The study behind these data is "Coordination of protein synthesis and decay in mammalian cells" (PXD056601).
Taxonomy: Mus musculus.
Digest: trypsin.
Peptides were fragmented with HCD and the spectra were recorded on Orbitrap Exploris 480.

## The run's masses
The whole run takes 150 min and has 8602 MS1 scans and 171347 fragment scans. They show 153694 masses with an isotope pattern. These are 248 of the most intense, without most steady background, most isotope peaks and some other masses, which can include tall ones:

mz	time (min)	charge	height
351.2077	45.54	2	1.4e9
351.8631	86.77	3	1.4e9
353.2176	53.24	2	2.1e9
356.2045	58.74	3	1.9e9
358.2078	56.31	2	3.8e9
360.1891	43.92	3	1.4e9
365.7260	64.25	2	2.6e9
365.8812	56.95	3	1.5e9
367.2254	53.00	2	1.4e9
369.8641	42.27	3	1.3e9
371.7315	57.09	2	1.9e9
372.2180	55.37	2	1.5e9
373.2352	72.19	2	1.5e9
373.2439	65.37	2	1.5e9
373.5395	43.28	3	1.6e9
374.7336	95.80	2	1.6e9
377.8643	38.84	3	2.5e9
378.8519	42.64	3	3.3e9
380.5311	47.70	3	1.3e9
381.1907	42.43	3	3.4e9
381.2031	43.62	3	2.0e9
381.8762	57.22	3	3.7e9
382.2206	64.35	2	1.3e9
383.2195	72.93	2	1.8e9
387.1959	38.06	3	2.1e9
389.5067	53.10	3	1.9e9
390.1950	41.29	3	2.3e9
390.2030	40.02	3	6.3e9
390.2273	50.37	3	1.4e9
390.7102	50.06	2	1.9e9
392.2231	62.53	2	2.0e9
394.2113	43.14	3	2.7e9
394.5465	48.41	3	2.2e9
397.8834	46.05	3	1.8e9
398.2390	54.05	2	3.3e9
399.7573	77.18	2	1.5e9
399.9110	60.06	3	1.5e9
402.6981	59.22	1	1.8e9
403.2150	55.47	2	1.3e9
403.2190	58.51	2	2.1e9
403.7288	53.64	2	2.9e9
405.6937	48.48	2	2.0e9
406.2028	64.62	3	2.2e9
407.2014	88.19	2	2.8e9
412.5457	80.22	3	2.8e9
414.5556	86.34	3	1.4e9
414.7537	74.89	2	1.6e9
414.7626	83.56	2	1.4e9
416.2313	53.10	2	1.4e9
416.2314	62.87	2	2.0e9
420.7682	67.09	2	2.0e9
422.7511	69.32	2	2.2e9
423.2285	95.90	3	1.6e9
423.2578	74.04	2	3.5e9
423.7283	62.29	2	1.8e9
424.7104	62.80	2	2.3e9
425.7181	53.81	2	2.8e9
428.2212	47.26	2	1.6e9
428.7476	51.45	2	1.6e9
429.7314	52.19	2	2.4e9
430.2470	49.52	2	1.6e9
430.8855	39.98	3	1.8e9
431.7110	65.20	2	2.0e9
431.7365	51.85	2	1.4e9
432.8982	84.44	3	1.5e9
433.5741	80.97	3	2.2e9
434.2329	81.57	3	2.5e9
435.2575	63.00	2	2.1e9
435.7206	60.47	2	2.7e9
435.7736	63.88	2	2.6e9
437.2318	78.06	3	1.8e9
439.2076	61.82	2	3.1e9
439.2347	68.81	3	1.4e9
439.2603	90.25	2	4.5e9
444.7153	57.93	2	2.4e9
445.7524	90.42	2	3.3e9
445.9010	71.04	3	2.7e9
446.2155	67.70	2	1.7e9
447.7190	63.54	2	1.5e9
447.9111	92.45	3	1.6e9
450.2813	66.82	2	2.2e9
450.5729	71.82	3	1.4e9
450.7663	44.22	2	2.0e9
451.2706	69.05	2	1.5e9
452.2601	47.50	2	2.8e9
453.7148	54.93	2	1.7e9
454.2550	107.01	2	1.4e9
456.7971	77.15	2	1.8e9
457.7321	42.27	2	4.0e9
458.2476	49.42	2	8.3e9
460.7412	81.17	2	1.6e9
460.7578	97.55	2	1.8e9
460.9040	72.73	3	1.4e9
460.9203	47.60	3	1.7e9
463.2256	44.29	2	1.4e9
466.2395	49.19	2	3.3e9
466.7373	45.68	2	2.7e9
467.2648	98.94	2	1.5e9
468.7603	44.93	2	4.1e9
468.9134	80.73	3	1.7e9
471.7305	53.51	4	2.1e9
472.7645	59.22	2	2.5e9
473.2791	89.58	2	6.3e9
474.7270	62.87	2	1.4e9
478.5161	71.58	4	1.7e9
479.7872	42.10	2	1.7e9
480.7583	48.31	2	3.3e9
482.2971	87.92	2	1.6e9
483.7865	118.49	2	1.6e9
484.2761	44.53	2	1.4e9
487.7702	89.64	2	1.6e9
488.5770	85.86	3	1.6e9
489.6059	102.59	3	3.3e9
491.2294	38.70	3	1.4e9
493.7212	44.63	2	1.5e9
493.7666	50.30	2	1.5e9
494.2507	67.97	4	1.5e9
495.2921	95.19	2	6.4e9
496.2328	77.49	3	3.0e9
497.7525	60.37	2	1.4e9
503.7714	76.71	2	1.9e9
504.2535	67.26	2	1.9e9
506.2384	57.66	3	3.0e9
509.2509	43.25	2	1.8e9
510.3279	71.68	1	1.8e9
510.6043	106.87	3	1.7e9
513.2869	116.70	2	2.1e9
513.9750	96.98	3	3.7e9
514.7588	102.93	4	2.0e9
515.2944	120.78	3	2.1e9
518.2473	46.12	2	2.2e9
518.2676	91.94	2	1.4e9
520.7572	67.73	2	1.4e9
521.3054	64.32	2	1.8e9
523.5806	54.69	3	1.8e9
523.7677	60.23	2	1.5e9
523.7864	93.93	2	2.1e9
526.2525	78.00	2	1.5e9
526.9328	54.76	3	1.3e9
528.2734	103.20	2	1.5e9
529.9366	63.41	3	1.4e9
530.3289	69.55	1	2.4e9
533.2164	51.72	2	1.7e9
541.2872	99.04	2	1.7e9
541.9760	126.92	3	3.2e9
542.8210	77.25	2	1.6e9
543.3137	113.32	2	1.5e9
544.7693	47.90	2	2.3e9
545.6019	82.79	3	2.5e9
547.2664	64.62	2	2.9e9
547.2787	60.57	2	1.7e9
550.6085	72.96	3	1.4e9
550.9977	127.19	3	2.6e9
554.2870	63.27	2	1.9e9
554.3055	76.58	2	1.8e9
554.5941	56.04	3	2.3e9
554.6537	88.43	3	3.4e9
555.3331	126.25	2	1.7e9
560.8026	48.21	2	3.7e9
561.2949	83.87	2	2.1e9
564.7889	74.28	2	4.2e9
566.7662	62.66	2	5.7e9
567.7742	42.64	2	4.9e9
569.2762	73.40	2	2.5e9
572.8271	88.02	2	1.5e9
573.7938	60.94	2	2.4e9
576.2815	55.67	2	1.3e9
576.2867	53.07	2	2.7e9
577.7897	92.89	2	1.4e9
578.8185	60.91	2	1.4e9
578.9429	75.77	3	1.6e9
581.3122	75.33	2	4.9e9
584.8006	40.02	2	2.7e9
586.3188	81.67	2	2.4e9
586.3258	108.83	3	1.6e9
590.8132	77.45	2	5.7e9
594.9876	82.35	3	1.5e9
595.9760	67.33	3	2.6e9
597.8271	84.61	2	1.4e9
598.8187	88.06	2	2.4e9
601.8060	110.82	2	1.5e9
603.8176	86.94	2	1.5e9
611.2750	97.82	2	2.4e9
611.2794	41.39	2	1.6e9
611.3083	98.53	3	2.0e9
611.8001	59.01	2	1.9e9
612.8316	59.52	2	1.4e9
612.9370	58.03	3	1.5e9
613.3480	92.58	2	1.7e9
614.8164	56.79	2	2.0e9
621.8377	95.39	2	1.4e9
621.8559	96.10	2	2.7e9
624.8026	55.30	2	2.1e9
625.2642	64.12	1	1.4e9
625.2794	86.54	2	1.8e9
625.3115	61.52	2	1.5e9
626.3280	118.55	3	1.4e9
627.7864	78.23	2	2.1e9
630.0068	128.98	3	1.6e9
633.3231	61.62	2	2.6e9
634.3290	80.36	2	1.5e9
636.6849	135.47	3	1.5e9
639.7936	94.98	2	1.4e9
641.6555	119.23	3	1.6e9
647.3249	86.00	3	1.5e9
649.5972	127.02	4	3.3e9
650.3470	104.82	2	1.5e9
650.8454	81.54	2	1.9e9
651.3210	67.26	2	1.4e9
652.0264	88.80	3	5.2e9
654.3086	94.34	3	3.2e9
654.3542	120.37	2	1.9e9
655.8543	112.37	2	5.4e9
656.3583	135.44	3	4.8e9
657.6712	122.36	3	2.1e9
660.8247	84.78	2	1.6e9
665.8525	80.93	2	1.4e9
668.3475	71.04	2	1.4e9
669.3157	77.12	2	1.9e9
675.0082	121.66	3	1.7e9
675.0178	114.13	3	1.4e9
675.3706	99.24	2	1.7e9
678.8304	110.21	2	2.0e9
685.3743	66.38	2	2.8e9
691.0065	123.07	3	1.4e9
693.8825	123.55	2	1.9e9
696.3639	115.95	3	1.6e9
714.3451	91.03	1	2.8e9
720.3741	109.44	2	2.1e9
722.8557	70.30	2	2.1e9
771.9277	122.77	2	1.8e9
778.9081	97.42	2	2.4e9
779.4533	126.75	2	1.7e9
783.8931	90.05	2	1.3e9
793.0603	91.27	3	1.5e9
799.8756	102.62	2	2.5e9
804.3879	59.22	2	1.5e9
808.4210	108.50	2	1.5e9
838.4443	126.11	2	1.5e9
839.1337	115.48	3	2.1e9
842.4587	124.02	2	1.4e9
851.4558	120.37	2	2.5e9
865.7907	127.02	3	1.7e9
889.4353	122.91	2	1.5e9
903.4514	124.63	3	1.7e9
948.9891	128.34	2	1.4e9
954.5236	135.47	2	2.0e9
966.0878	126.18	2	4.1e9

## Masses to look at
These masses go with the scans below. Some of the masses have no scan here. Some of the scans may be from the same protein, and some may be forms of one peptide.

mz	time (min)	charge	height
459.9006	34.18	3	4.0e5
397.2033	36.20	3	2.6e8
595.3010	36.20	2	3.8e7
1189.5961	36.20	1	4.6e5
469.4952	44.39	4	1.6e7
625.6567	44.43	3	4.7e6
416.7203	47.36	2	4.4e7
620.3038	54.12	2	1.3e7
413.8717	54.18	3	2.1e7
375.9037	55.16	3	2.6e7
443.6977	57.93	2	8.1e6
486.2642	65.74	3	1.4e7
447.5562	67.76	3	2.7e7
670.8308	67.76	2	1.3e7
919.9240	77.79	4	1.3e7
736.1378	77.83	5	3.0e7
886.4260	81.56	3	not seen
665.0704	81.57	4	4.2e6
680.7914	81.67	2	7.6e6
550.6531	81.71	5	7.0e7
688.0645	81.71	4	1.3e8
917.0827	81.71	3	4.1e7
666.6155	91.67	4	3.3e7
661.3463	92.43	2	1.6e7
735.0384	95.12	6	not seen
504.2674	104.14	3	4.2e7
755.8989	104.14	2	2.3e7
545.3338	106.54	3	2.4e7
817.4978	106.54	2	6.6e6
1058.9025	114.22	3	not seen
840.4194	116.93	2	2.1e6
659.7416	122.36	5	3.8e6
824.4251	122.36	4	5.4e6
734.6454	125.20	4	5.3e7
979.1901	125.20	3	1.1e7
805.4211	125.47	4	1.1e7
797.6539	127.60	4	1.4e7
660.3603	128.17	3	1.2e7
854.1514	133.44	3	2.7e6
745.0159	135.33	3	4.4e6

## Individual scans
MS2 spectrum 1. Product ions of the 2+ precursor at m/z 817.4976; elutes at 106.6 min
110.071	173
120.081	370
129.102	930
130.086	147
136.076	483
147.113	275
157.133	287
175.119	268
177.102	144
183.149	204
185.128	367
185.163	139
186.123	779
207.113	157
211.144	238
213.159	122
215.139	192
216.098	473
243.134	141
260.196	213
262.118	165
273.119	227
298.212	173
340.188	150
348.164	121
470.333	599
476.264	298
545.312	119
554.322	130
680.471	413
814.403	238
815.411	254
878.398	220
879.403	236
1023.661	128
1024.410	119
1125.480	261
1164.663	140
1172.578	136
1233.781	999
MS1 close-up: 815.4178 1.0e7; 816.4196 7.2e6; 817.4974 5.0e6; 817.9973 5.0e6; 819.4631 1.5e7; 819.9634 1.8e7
Top hit: SQGKPIELTPLPLLK, very strong, 99%
Protein: Serine/threonine-protein phosphatase 2A 56 kDa regulatory subunit epsilon isoform (Ppp2r5e, Q61151)
Interpreted peaks: 129.10 (y1-H2O), 130.09 (y1-NH3), 147.11 (y1), 216.10 (b2), 260.20 (y2), 273.12 (b3), 340.19 (internal PIE), 470.33 (y4), 554.32 (internal PIELT), 680.47 (y6), 1164.66 (b11), 1233.78 (y11)

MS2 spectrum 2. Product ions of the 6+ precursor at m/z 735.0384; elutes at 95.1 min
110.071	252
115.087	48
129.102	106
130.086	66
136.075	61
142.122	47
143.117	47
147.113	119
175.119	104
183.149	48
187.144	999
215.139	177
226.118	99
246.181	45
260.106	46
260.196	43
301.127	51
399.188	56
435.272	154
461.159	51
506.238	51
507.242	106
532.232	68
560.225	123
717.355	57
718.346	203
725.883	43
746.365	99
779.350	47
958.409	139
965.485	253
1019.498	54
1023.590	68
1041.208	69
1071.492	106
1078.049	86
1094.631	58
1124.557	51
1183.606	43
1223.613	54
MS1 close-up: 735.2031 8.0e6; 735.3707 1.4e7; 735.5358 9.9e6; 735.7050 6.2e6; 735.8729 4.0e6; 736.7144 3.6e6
Top hit: TIVC(+57.02)YHPSVDIPYEHTKPIPQPDLLHNNEETHEQILK, weak, 60%; none of these, weak, 40%
Protein: Large ribosomal subunit protein mL42 (Mrpl42, Q9CPV3), if the peptide is right
Interpreted peaks: 110.07 (imm. H), 129.10 (y1-H2O), 130.09 (y1-NH3), 136.08 (imm. Y), 147.11 (y1), 187.14 (y3(2+)), 215.14 (b2), 226.12 (internal PQ), 260.11 (internal VC(+57.02)), 260.20 (y2), 301.13 (internal YH), 399.19 (internal PSVD), 461.16 (internal C(+57.02)YH), 560.23 (internal VC(+57.02)YH), 746.37 (y12(2+)), 965.49 (y16(2+)), 1078.05 (y18(2+))

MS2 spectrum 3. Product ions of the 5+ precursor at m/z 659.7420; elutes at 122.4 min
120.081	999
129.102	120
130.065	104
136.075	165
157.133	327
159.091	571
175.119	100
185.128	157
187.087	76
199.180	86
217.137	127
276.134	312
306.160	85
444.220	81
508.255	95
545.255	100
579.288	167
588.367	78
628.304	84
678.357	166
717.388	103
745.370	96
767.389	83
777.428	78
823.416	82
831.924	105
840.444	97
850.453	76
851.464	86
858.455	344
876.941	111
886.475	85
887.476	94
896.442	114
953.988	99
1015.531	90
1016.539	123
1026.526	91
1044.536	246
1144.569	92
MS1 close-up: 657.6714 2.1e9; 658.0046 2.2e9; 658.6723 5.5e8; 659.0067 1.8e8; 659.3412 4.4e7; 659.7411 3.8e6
Top hit: MLLDLSEEHKEHLAFLPQVDTAVVAEFGR, weak, 60%; none of these, weak, 40%
Protein: COMM domain-containing protein 2 (Commd2, Q8BXC6), if the peptide is right
Interpreted peaks: 120.08 (imm. F), 175.12 (y1), 217.14 (a2), 508.26 (y4), 579.29 (y5), 678.36 (y6), 777.43 (y7), 953.99 (b16(2+))

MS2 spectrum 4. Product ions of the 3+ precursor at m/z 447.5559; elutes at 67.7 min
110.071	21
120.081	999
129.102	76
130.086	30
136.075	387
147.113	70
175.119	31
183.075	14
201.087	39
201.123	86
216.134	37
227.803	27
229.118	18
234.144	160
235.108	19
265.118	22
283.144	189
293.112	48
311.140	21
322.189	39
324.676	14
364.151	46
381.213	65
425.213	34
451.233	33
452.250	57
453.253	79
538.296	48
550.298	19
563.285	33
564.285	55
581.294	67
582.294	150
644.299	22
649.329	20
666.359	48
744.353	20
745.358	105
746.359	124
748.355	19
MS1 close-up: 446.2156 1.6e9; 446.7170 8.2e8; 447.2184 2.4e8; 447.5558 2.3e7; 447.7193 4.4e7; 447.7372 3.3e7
Top hit: TEREQFVEFR, moderate, 80%; none of these, very weak, 20%
Protein: Calumenin (Calu, O35887), if the peptide is right
Interpreted peaks: 120.08 (imm. F), 175.12 (y1), 322.19 (y2), 451.23 (y3), 550.30 (y4), 644.30 (b5)
Further peaks fit a co-eluting peptide: FYEAFSK (2+), giving 147.11 (y1), 234.14 (y2), 311.14 (b2), 381.21 (y3), 452.25 (y4), 581.29 (y5), 744.35 (y6)

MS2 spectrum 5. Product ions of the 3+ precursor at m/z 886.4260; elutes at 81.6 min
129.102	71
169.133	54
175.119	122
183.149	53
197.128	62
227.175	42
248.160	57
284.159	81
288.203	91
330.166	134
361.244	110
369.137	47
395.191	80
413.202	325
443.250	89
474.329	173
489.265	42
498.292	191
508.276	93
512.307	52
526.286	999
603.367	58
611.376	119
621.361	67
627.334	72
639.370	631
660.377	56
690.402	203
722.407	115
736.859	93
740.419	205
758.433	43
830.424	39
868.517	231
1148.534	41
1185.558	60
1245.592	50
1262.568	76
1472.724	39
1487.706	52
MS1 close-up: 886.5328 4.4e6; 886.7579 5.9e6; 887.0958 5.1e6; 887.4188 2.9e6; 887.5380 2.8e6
Top hit: EEQLKIDEAEPLNDEELEEKEK, weak, 60%; none of these, weak, 40%
Protein: SWI/SNF-related matrix-associated actin-dependent regulator of chromatin subfamily A member 5 (Smarca5, Q91ZW3), if the peptide is right
Interpreted peaks: 129.10 (y1-H2O), 369.14 (b3-H2O), 736.86 (y12(2+)), 1148.53 (y9), 1185.56 (b10), 1262.57 (y10), 1472.72 (y12)

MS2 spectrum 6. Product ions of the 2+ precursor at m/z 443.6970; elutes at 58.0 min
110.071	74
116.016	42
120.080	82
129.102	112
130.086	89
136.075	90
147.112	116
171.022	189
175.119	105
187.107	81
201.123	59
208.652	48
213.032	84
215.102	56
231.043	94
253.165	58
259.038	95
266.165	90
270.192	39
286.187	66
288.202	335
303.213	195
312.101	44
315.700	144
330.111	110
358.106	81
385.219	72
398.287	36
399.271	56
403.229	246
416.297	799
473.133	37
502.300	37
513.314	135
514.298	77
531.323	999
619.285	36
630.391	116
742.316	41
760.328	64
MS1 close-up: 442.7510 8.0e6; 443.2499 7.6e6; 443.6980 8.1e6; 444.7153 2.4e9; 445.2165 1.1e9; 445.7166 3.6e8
Top hit: YC(+57.02)MLGSR, weak, 60%; none of these, weak, 40%
Protein: MPN domain-containing protein (Mpnd, Q3TV65), if the peptide is right
Interpreted peaks: 136.08 (imm. Y), 175.12 (y1)

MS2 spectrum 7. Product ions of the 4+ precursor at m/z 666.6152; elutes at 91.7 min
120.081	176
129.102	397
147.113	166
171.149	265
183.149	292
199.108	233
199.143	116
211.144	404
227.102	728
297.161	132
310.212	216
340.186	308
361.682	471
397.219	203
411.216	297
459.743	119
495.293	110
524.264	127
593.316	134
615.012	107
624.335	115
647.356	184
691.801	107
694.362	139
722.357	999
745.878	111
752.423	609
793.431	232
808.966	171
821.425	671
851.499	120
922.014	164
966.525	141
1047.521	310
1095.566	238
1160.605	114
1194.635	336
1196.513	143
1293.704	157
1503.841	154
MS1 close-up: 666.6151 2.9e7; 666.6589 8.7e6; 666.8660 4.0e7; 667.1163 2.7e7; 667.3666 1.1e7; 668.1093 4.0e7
Top hit: not identified

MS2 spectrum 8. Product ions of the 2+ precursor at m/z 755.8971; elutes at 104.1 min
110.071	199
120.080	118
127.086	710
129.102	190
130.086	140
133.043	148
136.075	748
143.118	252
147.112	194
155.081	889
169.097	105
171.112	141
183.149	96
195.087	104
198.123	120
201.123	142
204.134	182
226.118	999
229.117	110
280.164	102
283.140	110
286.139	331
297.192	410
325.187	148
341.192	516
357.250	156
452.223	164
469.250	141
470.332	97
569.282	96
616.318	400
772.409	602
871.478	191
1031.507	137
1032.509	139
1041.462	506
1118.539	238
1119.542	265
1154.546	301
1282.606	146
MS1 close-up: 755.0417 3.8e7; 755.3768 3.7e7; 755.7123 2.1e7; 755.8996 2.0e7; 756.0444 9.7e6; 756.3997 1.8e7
Top hit: DEWLRPEDLPIK, strong, 90%
Protein: Serine--tRNA ligase, cytoplasmic (Sars1, P26638)
Interpreted peaks: 129.10 (y1-H2O), 130.09 (y1-NH3), 147.11 (y1), 357.25 (y3), 470.33 (y4), 1041.46 (b8), 1154.55 (b9)
Further peaks fit a co-eluting peptide: GPAVGIDLGTTYSC(+57.02)VGVFQHGK (3+), giving 155.08 (b2), 204.13 (y2), 226.12 (b3), 325.19 (b4), 341.19 (y3), 469.25 (y4), 616.32 (y5), 772.41 (y7), 871.48 (y8), 1031.51 (y9), 1118.54 (y10)

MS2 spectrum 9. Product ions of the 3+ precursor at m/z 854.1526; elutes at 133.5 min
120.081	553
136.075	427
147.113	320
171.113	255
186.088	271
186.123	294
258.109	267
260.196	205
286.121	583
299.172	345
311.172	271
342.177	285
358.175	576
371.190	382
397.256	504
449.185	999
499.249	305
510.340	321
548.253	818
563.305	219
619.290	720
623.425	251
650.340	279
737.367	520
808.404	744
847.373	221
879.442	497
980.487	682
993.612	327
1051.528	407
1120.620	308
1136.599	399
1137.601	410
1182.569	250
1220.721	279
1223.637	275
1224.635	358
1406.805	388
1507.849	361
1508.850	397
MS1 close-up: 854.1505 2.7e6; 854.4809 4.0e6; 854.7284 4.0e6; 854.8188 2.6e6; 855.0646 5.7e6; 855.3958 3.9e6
Top hit: LGQEAIGLSALTGENLEQLLLHLK, very strong, 99%
Protein: Mitochondrial ribosome-associated GTPase 2 (Mtg2, A2AFK4)
Interpreted peaks: 147.11 (y1), 171.11 (b2), 260.20 (y2), 299.17 (b3), 371.19 (internal LEQ), 397.26 (y3), 499.25 (b5), 510.34 (y4), 623.43 (y5), 993.61 (y8), 1406.81 (y12), 1507.85 (y13), 1508.85 (y13 isotope)

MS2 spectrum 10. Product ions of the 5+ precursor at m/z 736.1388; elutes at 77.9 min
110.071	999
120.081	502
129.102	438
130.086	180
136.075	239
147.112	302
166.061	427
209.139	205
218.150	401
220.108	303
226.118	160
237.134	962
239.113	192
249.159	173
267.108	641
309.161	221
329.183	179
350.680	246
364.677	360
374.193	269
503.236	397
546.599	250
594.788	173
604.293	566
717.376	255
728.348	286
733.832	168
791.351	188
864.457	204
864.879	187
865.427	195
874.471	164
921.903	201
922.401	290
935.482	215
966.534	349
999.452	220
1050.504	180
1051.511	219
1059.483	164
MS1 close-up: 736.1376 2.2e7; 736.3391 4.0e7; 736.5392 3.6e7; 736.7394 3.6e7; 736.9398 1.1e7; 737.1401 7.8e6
Top hit: VHHEPQLSDKVHNDAQNFDYDHDAFLGAEEAK, strong, 90%
Protein: Calumenin (Calu, O35887)
Interpreted peaks: 110.07 (imm. H), 120.08 (imm. F), 129.10 (y1-H2O), 130.09 (y1-NH3), 136.08 (imm. Y), 147.11 (y1), 209.14 (a2), 218.15 (y2), 226.12 (internal PQ), 237.13 (b2), 239.11 (internal HE-CO), 267.11 (internal HE), 329.18 (y3-H2O), 350.68 (y7-NH3(2+)), 364.68 (b6(2+)), 374.19 (b3), 503.24 (b4), 604.29 (y6), 717.38 (y7), 728.35 (b6), 935.48 (y9), 1050.50 (y10), 1051.51 (y10 isotope)

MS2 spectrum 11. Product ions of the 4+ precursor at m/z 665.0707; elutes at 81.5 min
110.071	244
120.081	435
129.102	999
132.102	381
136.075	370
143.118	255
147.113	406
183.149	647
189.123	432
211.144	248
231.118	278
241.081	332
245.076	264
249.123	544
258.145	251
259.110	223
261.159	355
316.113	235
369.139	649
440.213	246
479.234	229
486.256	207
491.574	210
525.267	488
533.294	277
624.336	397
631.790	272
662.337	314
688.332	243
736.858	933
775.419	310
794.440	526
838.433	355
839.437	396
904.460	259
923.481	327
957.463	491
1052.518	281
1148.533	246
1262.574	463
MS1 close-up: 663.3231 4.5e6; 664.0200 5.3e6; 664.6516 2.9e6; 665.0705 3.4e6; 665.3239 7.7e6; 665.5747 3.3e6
Top hit: EEQLKIDEAEPLNDEELEEKEK, strong, 90%
Protein: SWI/SNF-related matrix-associated actin-dependent regulator of chromatin subfamily A member 5 (Smarca5, Q91ZW3)
Interpreted peaks: 129.10 (y1-H2O), 147.11 (y1), 241.08 (b2-H2O), 258.15 (y2-H2O), 316.11 (internal DEA), 369.14 (b3-H2O), 440.21 (internal PLND), 486.26 (internal KIDE), 491.57 (y12(3+)), 533.29 (y4), 631.79 (y10(2+)), 662.34 (y5), 688.33 (y11(2+)), 736.86 (y12(2+)), 775.42 (y6), 838.43 (b7-H2O), 904.46 (y7), 1148.53 (y9), 1262.57 (y10)

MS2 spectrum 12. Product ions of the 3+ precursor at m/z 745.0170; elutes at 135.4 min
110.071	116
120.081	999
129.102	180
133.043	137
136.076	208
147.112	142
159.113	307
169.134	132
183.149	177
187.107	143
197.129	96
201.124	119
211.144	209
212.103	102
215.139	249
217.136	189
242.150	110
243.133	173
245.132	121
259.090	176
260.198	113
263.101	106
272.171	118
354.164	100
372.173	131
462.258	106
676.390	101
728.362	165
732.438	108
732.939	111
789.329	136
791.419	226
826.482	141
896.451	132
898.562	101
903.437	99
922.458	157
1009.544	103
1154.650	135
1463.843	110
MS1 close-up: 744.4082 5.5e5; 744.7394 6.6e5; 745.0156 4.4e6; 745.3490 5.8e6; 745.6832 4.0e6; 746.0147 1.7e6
Top hit: LQQC(+57.02)C(+57.02)VIFDFMDTLSDLK, strong, 90%
Protein: Serine/threonine-protein phosphatase 2A 56 kDa regulatory subunit epsilon isoform (Ppp2r5e, Q61151)
Interpreted peaks: 120.08 (imm. F), 129.10 (y1-H2O), 133.04 (imm. C(cam)), 147.11 (y1), 242.15 (b2), 260.20 (y2), 462.26 (y4), 676.39 (y6), 789.33 (b6), 791.42 (y7), 922.46 (y8)

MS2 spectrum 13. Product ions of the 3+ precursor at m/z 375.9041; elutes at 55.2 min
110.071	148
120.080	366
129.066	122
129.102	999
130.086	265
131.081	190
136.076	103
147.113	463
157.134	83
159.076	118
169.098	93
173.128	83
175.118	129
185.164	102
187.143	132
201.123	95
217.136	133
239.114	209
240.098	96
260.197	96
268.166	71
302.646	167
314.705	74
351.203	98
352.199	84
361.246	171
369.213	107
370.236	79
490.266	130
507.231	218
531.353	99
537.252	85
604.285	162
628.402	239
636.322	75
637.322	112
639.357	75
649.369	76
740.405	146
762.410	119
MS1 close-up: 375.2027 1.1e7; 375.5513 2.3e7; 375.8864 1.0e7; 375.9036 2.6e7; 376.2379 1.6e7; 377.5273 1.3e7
Top hit: QQIKPAVTIK, very strong, 99%
Protein: COMM domain-containing protein 2 (Commd2, Q8BXC6)
Interpreted peaks: 129.10 (y1-H2O), 130.09 (y1-NH3), 147.11 (y1), 239.11 (b2-H2O), 240.10 (b2-NH3), 260.20 (y2), 268.17 (internal PAV), 314.71 (y6(2+)), 352.20 (b3-H2O), 361.25 (y3), 369.21 (internal PAVT), 531.35 (y5), 628.40 (y6), 649.37 (b6-NH3)

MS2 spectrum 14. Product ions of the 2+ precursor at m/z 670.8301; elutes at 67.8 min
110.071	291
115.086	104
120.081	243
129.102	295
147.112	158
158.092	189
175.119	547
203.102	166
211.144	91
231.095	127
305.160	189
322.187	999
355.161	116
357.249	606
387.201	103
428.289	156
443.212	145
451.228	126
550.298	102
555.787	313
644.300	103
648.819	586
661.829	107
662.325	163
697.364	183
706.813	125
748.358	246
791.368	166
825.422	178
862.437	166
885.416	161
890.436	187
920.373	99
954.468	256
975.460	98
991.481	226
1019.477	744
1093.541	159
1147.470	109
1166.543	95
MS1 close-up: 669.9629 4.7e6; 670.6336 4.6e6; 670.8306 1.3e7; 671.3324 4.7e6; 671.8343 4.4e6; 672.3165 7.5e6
Top hit: TEREQFVEFR, very strong, 99%
Protein: Calumenin (Calu, O35887)
Interpreted peaks: 120.08 (imm. F), 158.09 (y1-NH3), 175.12 (y1), 203.10 (a2), 231.10 (b2), 305.16 (y2-NH3), 322.19 (y2), 387.20 (b3), 451.23 (y3), 550.30 (y4), 555.79 (y8(2+)), 644.30 (b5), 661.83 (precursor-H2O(2+)), 662.33 (precursor-NH3(2+)), 697.36 (y5), 791.37 (b6), 825.42 (y6), 862.44 (a7), 890.44 (b7), 954.47 (y7), 991.48 (a8), 1019.48 (b8), 1093.54 (y8-NH3), 1166.54 (b9)

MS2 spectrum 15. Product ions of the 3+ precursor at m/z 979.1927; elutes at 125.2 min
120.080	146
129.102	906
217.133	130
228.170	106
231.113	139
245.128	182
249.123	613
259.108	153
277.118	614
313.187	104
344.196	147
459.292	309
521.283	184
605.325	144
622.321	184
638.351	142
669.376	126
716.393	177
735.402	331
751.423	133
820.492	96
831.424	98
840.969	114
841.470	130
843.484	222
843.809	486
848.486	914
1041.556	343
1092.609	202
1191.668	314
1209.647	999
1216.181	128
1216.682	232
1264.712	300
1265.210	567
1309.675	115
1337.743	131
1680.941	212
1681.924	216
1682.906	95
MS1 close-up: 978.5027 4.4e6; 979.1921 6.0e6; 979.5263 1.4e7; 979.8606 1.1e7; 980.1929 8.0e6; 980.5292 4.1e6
Top hit: EFMPPGLQELIPFVKPAPIDQEPSKK, strong, 90%
Protein: Serine--tRNA ligase, cytoplasmic (Sars1, P26638)
Interpreted peaks: 120.08 (imm. F), 129.10 (y1-H2O), 217.13 (internal PF-CO), 228.17 (internal VK), 245.13 (internal PF), 249.12 (a2), 259.11 (b2-H2O), 277.12 (b2), 313.19 (internal PSK), 344.20 (internal PFV), 459.29 (y4), 521.28 (y9(2+)), 605.33 (y11(2+)), 622.32 (internal PPGLQE), 638.35 (internal PGLQEL), 669.38 (y12(2+)), 716.39 (y6), 831.42 (y7), 840.97 (y15(2+)), 841.47 (y15(2+) isotope), 1041.56 (y9), 1209.65 (y11), 1216.18 (y22(2+)), 1216.68 (y22(2+) isotope), 1264.71 (y23(2+)), 1265.21 (y23(2+) isotope), 1337.74 (y12), 1680.94 (y15)

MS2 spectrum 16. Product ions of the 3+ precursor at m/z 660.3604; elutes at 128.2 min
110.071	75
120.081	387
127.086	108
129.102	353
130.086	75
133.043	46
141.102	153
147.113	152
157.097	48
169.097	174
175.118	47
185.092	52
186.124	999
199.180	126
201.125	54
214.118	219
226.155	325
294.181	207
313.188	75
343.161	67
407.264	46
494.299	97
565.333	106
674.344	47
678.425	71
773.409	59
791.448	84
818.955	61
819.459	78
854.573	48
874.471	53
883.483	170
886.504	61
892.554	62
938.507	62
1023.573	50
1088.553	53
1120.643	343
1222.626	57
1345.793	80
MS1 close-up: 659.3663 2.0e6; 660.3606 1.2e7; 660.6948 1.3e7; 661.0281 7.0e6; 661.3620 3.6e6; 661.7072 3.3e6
Top hit: NVEGFSPKPMTLLASLFK, very strong, 99%
Protein: CCA tRNA nucleotidyltransferase 1, mitochondrial (Trnt1, Q8K1J6)
Interpreted peaks: 120.08 (imm. F), 129.10 (y1-H2O), 130.09 (y1-NH3), 147.11 (y1), 157.10 (internal SP-CO), 185.09 (internal SP), 186.12 (a2), 201.13 (internal SL), 214.12 (b2), 226.16 (internal PK), 294.18 (y2), 313.19 (internal SPK), 343.16 (b3), 407.26 (y3), 494.30 (y4), 565.33 (y5), 678.43 (y6), 818.96 (y15(2+)), 819.46 (y15(2+) isotope), 874.47 (y16-H2O(2+)), 883.48 (y16(2+)), 892.55 (y8), 1120.64 (y10), 1345.79 (y12)

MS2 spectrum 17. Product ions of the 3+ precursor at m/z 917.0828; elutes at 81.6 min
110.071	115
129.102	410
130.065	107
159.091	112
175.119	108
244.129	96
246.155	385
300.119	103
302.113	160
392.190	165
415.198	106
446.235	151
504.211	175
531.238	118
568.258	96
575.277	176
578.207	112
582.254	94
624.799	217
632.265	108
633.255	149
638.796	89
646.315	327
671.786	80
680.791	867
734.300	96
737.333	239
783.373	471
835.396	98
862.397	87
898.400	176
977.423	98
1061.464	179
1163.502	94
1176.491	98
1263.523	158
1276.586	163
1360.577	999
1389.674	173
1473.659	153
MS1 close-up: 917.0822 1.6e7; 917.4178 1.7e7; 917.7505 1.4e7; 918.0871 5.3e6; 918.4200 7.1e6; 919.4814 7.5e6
Top hit: MDKEETKDWILPSDYDHAEAEAR, very strong, 99%
Protein: Calumenin (Calu, O35887)
Interpreted peaks: 110.07 (imm. H), 159.09 (imm. W), 175.12 (y1), 244.13 (internal DK), 246.16 (y2), 300.12 (internal PSD), 302.11 (internal DW), 392.19 (y7(2+)), 415.20 (internal DWI), 446.24 (y4), 504.21 (b4), 531.24 (y9(2+)), 575.28 (y5), 578.21 (internal PSDYD), 582.25 (b9(2+)), 632.27 (y11(2+)), 633.26 (b5), 638.80 (b10(2+)), 646.32 (y6), 671.79 (y12-H2O(2+)), 680.79 (y12(2+)), 734.30 (b6), 737.33 (y13(2+)), 783.37 (y7), 862.40 (b7), 898.40 (y8), 977.42 (b8), 1061.46 (y9), 1163.50 (b9), 1176.49 (y10), 1263.52 (y11), 1276.59 (b10), 1360.58 (y12), 1389.67 (b11), 1473.66 (y13)

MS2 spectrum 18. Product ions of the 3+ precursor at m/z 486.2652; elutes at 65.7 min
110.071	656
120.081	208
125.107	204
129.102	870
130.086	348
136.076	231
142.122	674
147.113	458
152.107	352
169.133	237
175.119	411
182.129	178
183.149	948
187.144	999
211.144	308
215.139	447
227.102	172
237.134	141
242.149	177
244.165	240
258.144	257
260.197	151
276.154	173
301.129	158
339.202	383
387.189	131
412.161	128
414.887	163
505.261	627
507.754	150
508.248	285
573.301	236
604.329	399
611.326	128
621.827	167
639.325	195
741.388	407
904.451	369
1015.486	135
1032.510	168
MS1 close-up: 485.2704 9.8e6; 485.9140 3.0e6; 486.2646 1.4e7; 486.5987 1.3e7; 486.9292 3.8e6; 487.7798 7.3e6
Top hit: LTPLQYHVTQEK, very strong, 99%
Protein: Methionine-R-sulfoxide reductase B3, mitochondrial (Msrb3, Q8BU85)
Interpreted peaks: 110.07 (imm. H), 129.10 (y1-H2O), 130.09 (y1-NH3), 136.08 (imm. Y), 147.11 (y1), 183.15 (internal PL-CO), 187.14 (a2), 211.14 (internal PL), 215.14 (b2), 237.13 (internal HV), 242.15 (internal LQ), 258.14 (y2-H2O), 276.15 (y2), 301.13 (internal YH), 339.20 (internal PLQ), 387.19 (y3-NH3), 414.89 (y10(3+)), 505.26 (y4), 507.75 (y8-H2O(2+)), 508.25 (y8-NH3(2+)), 573.30 (y9(2+)), 604.33 (y5), 621.83 (y10(2+)), 639.33 (internal PLQYH), 741.39 (y6), 904.45 (y7), 1015.49 (y8-NH3), 1032.51 (y8)

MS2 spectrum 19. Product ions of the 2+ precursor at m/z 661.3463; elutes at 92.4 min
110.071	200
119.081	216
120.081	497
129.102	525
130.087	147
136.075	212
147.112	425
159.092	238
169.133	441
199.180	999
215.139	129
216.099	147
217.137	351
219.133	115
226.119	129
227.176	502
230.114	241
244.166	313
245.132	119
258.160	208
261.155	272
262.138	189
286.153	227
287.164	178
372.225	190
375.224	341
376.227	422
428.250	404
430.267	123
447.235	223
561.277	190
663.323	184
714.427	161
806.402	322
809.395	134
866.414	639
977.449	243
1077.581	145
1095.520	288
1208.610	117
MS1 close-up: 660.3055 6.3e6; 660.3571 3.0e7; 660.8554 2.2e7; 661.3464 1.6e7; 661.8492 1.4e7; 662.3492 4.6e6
Top hit: LLTQGFTNWNK, very strong, 99%
Protein: SWI/SNF-related matrix-associated actin-dependent regulator of chromatin subfamily A member 5 (Smarca5, Q91ZW3)
Interpreted peaks: 120.08 (imm. F), 129.10 (y1-H2O), 130.09 (y1-NH3), 147.11 (y1), 159.09 (imm. W), 199.18 (a2), 215.14 (internal LT), 216.10 (internal TN), 227.18 (b2), 230.11 (internal TQ), 261.16 (y2), 447.24 (y3), 561.28 (y4), 809.40 (y6), 866.41 (y7), 977.45 (y8-NH3), 1095.52 (y9), 1208.61 (y10)

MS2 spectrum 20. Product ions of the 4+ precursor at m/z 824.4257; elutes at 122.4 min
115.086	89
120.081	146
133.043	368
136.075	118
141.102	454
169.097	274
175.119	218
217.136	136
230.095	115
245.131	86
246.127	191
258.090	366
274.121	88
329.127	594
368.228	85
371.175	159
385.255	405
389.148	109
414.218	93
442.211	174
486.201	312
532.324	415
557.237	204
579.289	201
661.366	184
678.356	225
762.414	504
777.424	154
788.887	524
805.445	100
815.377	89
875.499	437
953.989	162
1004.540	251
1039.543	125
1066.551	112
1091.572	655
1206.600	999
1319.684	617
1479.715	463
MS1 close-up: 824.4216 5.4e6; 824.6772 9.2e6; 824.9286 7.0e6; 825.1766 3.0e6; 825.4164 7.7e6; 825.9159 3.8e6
Top hit: MLLDLSEEHKEHLAFLPQVDTAVVAEFGR, strong, 90%
Protein: COMM domain-containing protein 2 (Commd2, Q8BXC6)
Interpreted peaks: 120.08 (imm. F), 175.12 (y1), 217.14 (a2), 245.13 (b2), 579.29 (y5), 678.36 (y6), 777.42 (y7), 953.99 (b16(2+)), 1066.55 (b18(2+))

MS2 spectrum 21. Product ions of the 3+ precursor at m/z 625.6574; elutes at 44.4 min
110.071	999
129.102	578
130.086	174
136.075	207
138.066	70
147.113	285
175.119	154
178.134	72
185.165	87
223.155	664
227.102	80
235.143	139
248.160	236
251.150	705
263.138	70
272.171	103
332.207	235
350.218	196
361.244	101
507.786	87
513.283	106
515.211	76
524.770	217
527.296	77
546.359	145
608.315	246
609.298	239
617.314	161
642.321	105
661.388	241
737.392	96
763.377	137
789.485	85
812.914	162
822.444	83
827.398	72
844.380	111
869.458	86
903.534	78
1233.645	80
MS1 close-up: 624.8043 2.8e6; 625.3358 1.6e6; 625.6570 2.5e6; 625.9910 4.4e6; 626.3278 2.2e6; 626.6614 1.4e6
Top hit: HLVYESDQNKDGKLTK, very strong, 99%
Protein: Calumenin (Calu, O35887)
Interpreted peaks: 110.07 (imm. H), 129.10 (y1-H2O), 130.09 (y1-NH3), 136.08 (imm. Y), 147.11 (y1), 223.16 (a2), 235.14 (internal VY-CO), 248.16 (y2), 251.15 (b2), 263.14 (internal VY), 332.21 (b3-H2O), 350.22 (b3), 361.24 (y3), 507.79 (y9-NH3(2+)), 513.28 (b4), 546.36 (y5), 608.32 (y11-H2O(2+)), 617.31 (y11(2+)), 642.32 (b5), 661.39 (y6), 763.38 (y13(2+)), 789.49 (y7), 812.91 (y14(2+)), 844.38 (b7), 869.46 (y15(2+)), 903.53 (y8), 1233.65 (y11)

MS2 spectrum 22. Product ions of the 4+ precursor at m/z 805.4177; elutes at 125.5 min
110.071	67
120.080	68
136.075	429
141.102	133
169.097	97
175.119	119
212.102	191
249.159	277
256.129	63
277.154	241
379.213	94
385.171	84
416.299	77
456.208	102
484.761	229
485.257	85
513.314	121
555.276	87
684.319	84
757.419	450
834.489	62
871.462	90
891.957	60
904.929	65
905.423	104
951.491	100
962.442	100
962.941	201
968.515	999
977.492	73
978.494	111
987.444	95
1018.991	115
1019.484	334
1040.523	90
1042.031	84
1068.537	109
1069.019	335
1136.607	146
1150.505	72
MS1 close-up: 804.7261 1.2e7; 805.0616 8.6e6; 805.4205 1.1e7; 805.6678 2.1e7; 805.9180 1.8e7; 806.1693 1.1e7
Top hit: APSAEVEMTAYVILAHVTAQPAPNPEDLKR, strong, 90%
Protein: Alpha-2-macroglobulin (A2M, Q7SIH1, Bos taurus), a common contaminant
Interpreted peaks: 110.07 (imm. H), 136.08 (imm. Y), 141.10 (a2), 169.10 (b2), 175.12 (y1), 212.10 (internal PN), 256.13 (b3), 379.21 (y6(2+)), 385.17 (internal PSAE), 416.30 (y3), 456.21 (b5), 484.76 (y8(2+)), 513.31 (y4-H2O), 555.28 (b6), 684.32 (b7), 757.42 (y6), 871.46 (y7), 891.96 (b17(2+)), 951.49 (y8-NH3), 968.52 (y8), 987.44 (b10), 1042.03 (b20(2+)), 1136.61 (y10), 1150.51 (b11)

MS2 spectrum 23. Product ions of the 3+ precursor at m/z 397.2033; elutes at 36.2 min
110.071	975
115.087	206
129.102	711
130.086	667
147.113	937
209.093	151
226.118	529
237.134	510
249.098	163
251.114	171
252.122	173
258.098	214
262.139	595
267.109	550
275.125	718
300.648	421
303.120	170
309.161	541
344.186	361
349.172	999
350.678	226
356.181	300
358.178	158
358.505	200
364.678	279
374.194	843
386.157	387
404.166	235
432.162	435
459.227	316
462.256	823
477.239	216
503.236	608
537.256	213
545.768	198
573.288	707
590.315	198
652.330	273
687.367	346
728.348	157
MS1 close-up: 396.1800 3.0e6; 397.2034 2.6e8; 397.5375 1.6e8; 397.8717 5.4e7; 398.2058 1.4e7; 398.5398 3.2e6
Against scan 10, this peptide measures about 2487.07 Da lighter. Shared peaks include scan 10's b2, b3, b4, b6, b6(2+) and y1.
Top hit: VHHEPQLSDK, very strong, 99%
Protein: Calumenin (Calu, O35887)
Interpreted peaks: 110.07 (imm. H), 129.10 (y1-H2O), 130.09 (y1-NH3), 147.11 (y1), 226.12 (internal PQ), 237.13 (b2), 249.10 (internal HE-H2O), 252.12 (b4(2+)), 262.14 (y2), 267.11 (internal HE), 275.13 (internal HH), 300.65 (b5(2+)), 344.19 (y6(2+)), 349.17 (y3), 356.18 (b3-H2O), 364.68 (b6(2+)), 374.19 (b3), 386.16 (internal HHE-H2O), 404.17 (internal HHE), 462.26 (y4), 477.24 (y8(2+)), 503.24 (b4), 537.26 (y9-NH3(2+)), 545.77 (y9(2+)), 573.29 (y5-NH3), 590.32 (y5), 687.37 (y6), 728.35 (b6)

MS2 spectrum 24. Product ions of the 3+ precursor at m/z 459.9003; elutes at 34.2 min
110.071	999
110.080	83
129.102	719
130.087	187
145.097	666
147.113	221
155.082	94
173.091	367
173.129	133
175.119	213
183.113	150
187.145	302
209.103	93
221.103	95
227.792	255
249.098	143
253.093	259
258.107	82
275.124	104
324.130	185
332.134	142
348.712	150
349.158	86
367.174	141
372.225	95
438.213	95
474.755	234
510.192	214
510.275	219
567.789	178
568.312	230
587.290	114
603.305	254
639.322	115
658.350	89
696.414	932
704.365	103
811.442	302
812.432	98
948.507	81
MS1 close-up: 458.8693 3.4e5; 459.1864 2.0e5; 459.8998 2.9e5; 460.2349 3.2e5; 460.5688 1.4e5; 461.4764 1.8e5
Top hit: TAADAHDPARPGAK, very strong, 99%
Protein: Alpha-2-macroglobulin (A2M, Q7SIH1, Bos taurus), a common contaminant
Interpreted peaks: 110.07 (imm. H), 129.10 (y1-H2O), 130.09 (y1-NH3), 145.10 (a2), 147.11 (y1), 155.08 (b2-H2O), 173.09 (b2), 209.10 (internal AH), 253.09 (internal HD), 258.11 (internal AAD), 275.12 (b6-H2O(2+)), 324.13 (internal DAH), 348.71 (y7(2+)), 372.23 (y4), 474.76 (y9(2+)), 510.28 (y10(2+)), 567.79 (y11(2+)), 603.31 (y12(2+)), 696.41 (y7), 811.44 (y8), 948.51 (y9)

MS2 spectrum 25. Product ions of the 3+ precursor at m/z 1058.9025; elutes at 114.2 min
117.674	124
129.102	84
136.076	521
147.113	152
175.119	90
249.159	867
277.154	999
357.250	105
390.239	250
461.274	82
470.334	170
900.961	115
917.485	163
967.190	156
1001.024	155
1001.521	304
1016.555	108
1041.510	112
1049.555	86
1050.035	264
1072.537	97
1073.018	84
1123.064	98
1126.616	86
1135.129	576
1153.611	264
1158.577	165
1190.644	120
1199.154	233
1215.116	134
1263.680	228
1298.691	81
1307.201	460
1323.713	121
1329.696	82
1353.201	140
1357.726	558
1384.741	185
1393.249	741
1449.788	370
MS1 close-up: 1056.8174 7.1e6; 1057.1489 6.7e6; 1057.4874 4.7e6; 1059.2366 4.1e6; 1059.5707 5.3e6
Compared with scan 8, this peptide measures about 1663.91 Da heavier. Shared peaks include that scan's y1, y3 and y4.
Top hit: YLIATSEQPIAALHRDEWLRPEDLPIK, strong, 90%
Protein: Serine--tRNA ligase, cytoplasmic (Sars1, P26638)
Interpreted peaks: 129.10 (y1-H2O), 136.08 (imm. Y), 147.11 (y1), 249.16 (a2), 277.15 (b2), 357.25 (y3), 390.24 (b3), 461.27 (b4), 470.33 (y4), 1126.62 (y19-NH3(2+)), 1135.13 (y19(2+)), 1190.64 (y20-NH3(2+)), 1199.15 (y20(2+)), 1263.68 (y21(2+)), 1298.69 (y22-NH3(2+)), 1307.20 (y22(2+)), 1353.20 (b23(2+)), 1357.73 (y23(2+)), 1384.74 (y24-NH3(2+)), 1393.25 (y24(2+)), 1449.79 (y25(2+))

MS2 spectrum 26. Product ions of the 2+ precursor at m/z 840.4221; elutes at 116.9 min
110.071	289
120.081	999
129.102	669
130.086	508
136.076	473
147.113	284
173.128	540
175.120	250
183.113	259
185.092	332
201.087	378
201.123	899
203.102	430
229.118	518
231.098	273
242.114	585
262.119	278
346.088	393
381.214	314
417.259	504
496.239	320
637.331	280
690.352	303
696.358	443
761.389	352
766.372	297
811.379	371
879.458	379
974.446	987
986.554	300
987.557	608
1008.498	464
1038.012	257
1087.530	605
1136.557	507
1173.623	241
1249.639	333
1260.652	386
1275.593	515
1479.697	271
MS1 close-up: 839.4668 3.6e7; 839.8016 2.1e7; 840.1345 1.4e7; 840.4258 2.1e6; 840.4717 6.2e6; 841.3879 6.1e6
Top hit: SLTELQELEAVYER, strong, 90%
Protein: Conserved oligomeric Golgi complex subunit 4 (Cog4, Q8R1U1)
Interpreted peaks: 136.08 (imm. Y), 173.13 (a2), 175.12 (y1), 183.11 (b2-H2O), 201.12 (b2), 496.24 (y8-NH3(2+)), 637.33 (y5), 766.37 (y6), 879.46 (y7), 1008.50 (y8), 1136.56 (y9), 1249.64 (y10)
Further peaks fit a co-eluting peptide: TTGFGMIYDSLDYAK (2+), giving 147.11 (y1), 203.10 (b2), 381.21 (y3), 696.36 (y6), 811.38 (y7), 974.45 (y8), 1087.53 (y9), 1275.59 (y11)

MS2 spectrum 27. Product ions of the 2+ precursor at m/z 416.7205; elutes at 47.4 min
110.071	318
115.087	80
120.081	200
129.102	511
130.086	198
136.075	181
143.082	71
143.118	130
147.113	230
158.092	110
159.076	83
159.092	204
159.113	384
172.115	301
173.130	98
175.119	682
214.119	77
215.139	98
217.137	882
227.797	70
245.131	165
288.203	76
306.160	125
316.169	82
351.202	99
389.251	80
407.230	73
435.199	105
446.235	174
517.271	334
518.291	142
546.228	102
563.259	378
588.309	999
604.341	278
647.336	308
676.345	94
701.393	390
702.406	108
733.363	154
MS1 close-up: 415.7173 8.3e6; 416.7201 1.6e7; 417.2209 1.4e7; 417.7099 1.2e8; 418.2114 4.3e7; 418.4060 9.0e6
Top hit: MLAAAAER, very strong, 99%
Protein: E3 ubiquitin-protein ligase AMFR (Amfr, Q9R049)
Interpreted peaks: 115.09 (internal AA-CO), 143.08 (internal AA), 158.09 (y1-NH3), 175.12 (y1), 214.12 (internal AAA), 217.14 (a2), 245.13 (b2), 316.17 (b3), 351.20 (y7(2+)), 446.24 (y4), 517.27 (y5), 588.31 (y6), 701.39 (y7)

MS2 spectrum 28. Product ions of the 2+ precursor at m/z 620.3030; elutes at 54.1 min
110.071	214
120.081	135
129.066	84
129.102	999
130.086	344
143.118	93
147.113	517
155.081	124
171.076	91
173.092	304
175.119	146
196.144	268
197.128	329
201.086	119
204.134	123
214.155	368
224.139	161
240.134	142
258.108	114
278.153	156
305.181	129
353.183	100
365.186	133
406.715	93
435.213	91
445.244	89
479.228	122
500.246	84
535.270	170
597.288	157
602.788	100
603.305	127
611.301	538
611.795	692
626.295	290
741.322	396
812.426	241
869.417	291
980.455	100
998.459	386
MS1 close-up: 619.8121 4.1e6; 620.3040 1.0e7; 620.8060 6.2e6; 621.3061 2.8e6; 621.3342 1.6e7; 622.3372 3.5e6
Top hit: QLEKDFNSMK, very strong, 99%
Protein: Large ribosomal subunit protein uL3 (Rpl3, P27659)
Interpreted peaks: 120.08 (imm. F), 129.10 (y1-H2O), 130.09 (y1-NH3), 147.11 (y1), 214.16 (a2), 224.14 (b2-H2O), 278.15 (y2), 353.18 (b3-H2O), 365.19 (y3), 435.21 (y7(2+)), 479.23 (y4), 597.29 (b5-NH3), 611.30 (precursor-H2O(2+)), 611.80 (precursor-NH3(2+)), 626.30 (y5), 741.32 (y6), 869.42 (y7), 980.46 (y8-H2O), 998.46 (y8)

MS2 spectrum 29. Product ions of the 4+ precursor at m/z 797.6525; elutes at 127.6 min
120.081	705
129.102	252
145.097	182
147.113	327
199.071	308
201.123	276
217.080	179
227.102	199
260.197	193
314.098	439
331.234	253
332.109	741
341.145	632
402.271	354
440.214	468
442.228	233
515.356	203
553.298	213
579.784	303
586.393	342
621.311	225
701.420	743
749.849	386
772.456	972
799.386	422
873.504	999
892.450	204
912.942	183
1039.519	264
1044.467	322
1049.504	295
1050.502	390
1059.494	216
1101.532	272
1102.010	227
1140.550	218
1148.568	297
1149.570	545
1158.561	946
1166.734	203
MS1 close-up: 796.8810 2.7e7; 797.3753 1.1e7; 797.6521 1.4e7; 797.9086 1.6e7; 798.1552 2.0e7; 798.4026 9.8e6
Top hit: KKEAVGDDESVPENVLNFDDLTADALAALK, very strong, 99%
Protein: Serine--tRNA ligase, cytoplasmic (Sars1, P26638)
Interpreted peaks: 120.08 (imm. F), 129.10 (b2(2+)), 147.11 (y1), 199.07 (internal ES-H2O), 217.08 (internal ES), 227.10 (internal PE), 260.20 (y2), 314.10 (internal DES-H2O), 331.23 (y3), 332.11 (internal DES), 341.15 (internal PEN), 402.27 (y4), 440.21 (internal VPEN), 515.36 (y5), 553.30 (internal PENVL), 579.78 (b11(2+)), 586.39 (y6), 701.42 (y7), 749.85 (b14(2+)), 772.46 (y8), 799.39 (b15(2+)), 873.50 (y9), 1059.49 (b10), 1140.55 (b11-H2O), 1158.56 (b11)

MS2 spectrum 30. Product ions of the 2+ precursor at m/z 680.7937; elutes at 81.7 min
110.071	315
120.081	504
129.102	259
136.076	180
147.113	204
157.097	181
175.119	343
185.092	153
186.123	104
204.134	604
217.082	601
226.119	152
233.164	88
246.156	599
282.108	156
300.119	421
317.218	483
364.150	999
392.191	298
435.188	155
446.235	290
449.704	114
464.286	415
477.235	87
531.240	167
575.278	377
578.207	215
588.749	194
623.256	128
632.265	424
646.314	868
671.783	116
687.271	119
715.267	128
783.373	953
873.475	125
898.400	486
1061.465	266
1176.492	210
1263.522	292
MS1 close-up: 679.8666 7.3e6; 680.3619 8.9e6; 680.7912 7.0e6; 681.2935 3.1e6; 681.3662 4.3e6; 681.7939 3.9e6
Against scan 17, this peptide measures about 1388.65 Da lighter. The peaks in common include scan 17's y7, y7(2+), y8, y9, y9(2+), y10, y11 and y11(2+).
Top hit: PSDYDHAEAEAR, very strong, 99%
Protein: Calumenin (Calu, O35887)
Interpreted peaks: 110.07 (imm. H), 136.08 (imm. Y), 157.10 (a2), 175.12 (y1), 185.09 (b2), 246.16 (y2), 282.11 (b3-H2O), 300.12 (b3), 392.19 (y7(2+)), 446.24 (y4), 449.70 (y8(2+)), 531.24 (y9(2+)), 575.28 (y5), 578.21 (b5), 588.75 (y10(2+)), 623.26 (y11-H2O(2+)), 632.27 (y11(2+)), 646.31 (y6), 671.78 (precursor-H2O(2+)), 687.27 (a6), 715.27 (b6), 783.37 (y7), 898.40 (y8), 1061.47 (y9), 1176.49 (y10), 1263.52 (y11)

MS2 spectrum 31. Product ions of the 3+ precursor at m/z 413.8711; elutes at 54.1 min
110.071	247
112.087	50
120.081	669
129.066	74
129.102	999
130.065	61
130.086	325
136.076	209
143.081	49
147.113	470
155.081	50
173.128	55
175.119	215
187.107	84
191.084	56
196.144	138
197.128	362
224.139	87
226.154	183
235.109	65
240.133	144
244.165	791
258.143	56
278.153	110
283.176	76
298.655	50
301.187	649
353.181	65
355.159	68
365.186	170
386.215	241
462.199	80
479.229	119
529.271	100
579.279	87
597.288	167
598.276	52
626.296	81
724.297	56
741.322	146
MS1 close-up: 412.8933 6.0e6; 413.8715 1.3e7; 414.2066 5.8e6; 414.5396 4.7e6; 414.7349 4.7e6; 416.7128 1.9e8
The same neutral mass as scan 28, at another charge and at about the same time. Recurring here: that scan's y1, y2, y3, y4, y5 and y6.
Top hit: QLEKDFNSMK, very strong, 99%
Protein: Large ribosomal subunit protein uL3 (Rpl3, P27659)
Interpreted peaks: 120.08 (imm. F), 129.10 (y1-H2O), 130.09 (y1-NH3), 147.11 (y1), 224.14 (b2-H2O), 278.15 (y2), 298.66 (b5-H2O(2+)), 353.18 (b3-H2O), 365.19 (y3), 462.20 (y4-NH3), 479.23 (y4), 597.29 (b5-NH3), 626.30 (y5), 724.30 (y6-NH3), 741.32 (y6)

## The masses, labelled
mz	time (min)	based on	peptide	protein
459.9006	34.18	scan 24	TAADAHDPARPGAK	A2M of Bos taurus, a contaminant
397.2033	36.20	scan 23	VHHEPQLSDK	Calu
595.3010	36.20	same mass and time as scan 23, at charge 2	VHHEPQLSDK	Calu
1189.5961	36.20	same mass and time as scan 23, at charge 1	VHHEPQLSDK	Calu
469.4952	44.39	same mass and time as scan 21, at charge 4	HLVYESDQNKDGKLTK	Calu
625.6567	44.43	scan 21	HLVYESDQNKDGKLTK	Calu
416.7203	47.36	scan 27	MLAAAAER	Amfr
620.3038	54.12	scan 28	QLEKDFNSMK	Rpl3
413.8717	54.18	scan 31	QLEKDFNSMK	Rpl3
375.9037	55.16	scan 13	QQIKPAVTIK	Commd2
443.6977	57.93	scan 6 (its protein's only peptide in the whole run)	YC(+57.02)MLGSR (uncertain)	Mpnd, if the peptide is right (rests on one peptide)
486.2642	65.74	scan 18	LTPLQYHVTQEK	Msrb3
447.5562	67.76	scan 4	TEREQFVEFR (uncertain)	Calu, if the peptide is right
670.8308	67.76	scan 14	TEREQFVEFR	Calu
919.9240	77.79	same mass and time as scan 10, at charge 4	VHHEPQLSDKVHNDAQNFDYDHDAFLGAEEAK	Calu
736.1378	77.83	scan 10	VHHEPQLSDKVHNDAQNFDYDHDAFLGAEEAK	Calu
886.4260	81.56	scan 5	EEQLKIDEAEPLNDEELEEKEK (uncertain)	Smarca5, if the peptide is right
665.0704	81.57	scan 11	EEQLKIDEAEPLNDEELEEKEK	Smarca5
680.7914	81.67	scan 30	PSDYDHAEAEAR	Calu
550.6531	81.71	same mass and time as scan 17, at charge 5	MDKEETKDWILPSDYDHAEAEAR	Calu
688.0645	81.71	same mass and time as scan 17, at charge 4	MDKEETKDWILPSDYDHAEAEAR	Calu
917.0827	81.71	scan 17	MDKEETKDWILPSDYDHAEAEAR	Calu
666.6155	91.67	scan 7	unknown	-
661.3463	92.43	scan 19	LLTQGFTNWNK	Smarca5
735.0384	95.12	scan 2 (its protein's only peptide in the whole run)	TIVC(+57.02)YHPSVDIPYEHTKPIPQPDLLHNNEETHEQILK (uncertain)	Mrpl42, if the peptide is right (rests on one peptide)
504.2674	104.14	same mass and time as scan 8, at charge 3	DEWLRPEDLPIK	Sars1
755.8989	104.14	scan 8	DEWLRPEDLPIK	Sars1
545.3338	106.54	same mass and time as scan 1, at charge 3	SQGKPIELTPLPLLK	Ppp2r5e
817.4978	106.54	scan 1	SQGKPIELTPLPLLK	Ppp2r5e
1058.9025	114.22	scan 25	YLIATSEQPIAALHRDEWLRPEDLPIK	Sars1
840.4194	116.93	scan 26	SLTELQELEAVYER	Cog4
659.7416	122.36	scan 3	MLLDLSEEHKEHLAFLPQVDTAVVAEFGR (uncertain)	Commd2, if the peptide is right
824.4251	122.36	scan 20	MLLDLSEEHKEHLAFLPQVDTAVVAEFGR	Commd2
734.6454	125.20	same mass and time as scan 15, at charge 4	EFMPPGLQELIPFVKPAPIDQEPSKK	Sars1
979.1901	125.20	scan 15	EFMPPGLQELIPFVKPAPIDQEPSKK	Sars1
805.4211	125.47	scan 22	APSAEVEMTAYVILAHVTAQPAPNPEDLKR	A2M of Bos taurus, a contaminant
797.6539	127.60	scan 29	KKEAVGDDESVPENVLNFDDLTADALAALK	Sars1
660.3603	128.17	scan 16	NVEGFSPKPMTLLASLFK	Trnt1
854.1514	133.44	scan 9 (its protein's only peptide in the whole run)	LGQEAIGLSALTGENLEQLLLHLK	Mtg2 (rests on one peptide)
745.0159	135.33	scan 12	LQQC(+57.02)C(+57.02)VIFDFMDTLSDLK	Ppp2r5e

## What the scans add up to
- Scans 1 and 12: 2 peptides of Serine/threonine-protein phosphatase 2A 56 kDa regulatory subunit epsilon isoform (Ppp2r5e, Q61151). These scans cover residues 38-52 and 67-84 of its 467 residues.
- Scans 8, 15, 25 and 29: 4 peptides of Serine--tRNA ligase, cytoplasmic (Sars1, P26638). These scans cover residues 70-99, 267-293 and 458-483 of its 512 residues.
- Scans 10, 14, 17, 21, 23 and 30: 6 peptides of Calumenin (Calu, O35887). These scans cover residues 28-59, 232-241 and 249-287 of its 315 residues. Scan 4 may belong here too.
- Scans 11 and 19: 2 peptides of SWI/SNF-related matrix-associated actin-dependent regulator of chromatin subfamily A member 5 (Smarca5, Q91ZW3). These scans cover residues 814-846 of its 1051 residues. Scan 5 may belong here too.
- Scans 13 and 20: 2 peptides of COMM domain-containing protein 2 (Commd2, Q8BXC6). These scans cover residues 1-29 and 142-151 of its 199 residues. Scan 3 may belong here too.
- Scans 22 and 24: 2 peptides of Alpha-2-macroglobulin (A2M, Q7SIH1, Bos taurus), a common contaminant. These scans cover residues 950-963 and 1238-1267 of its 1510 residues.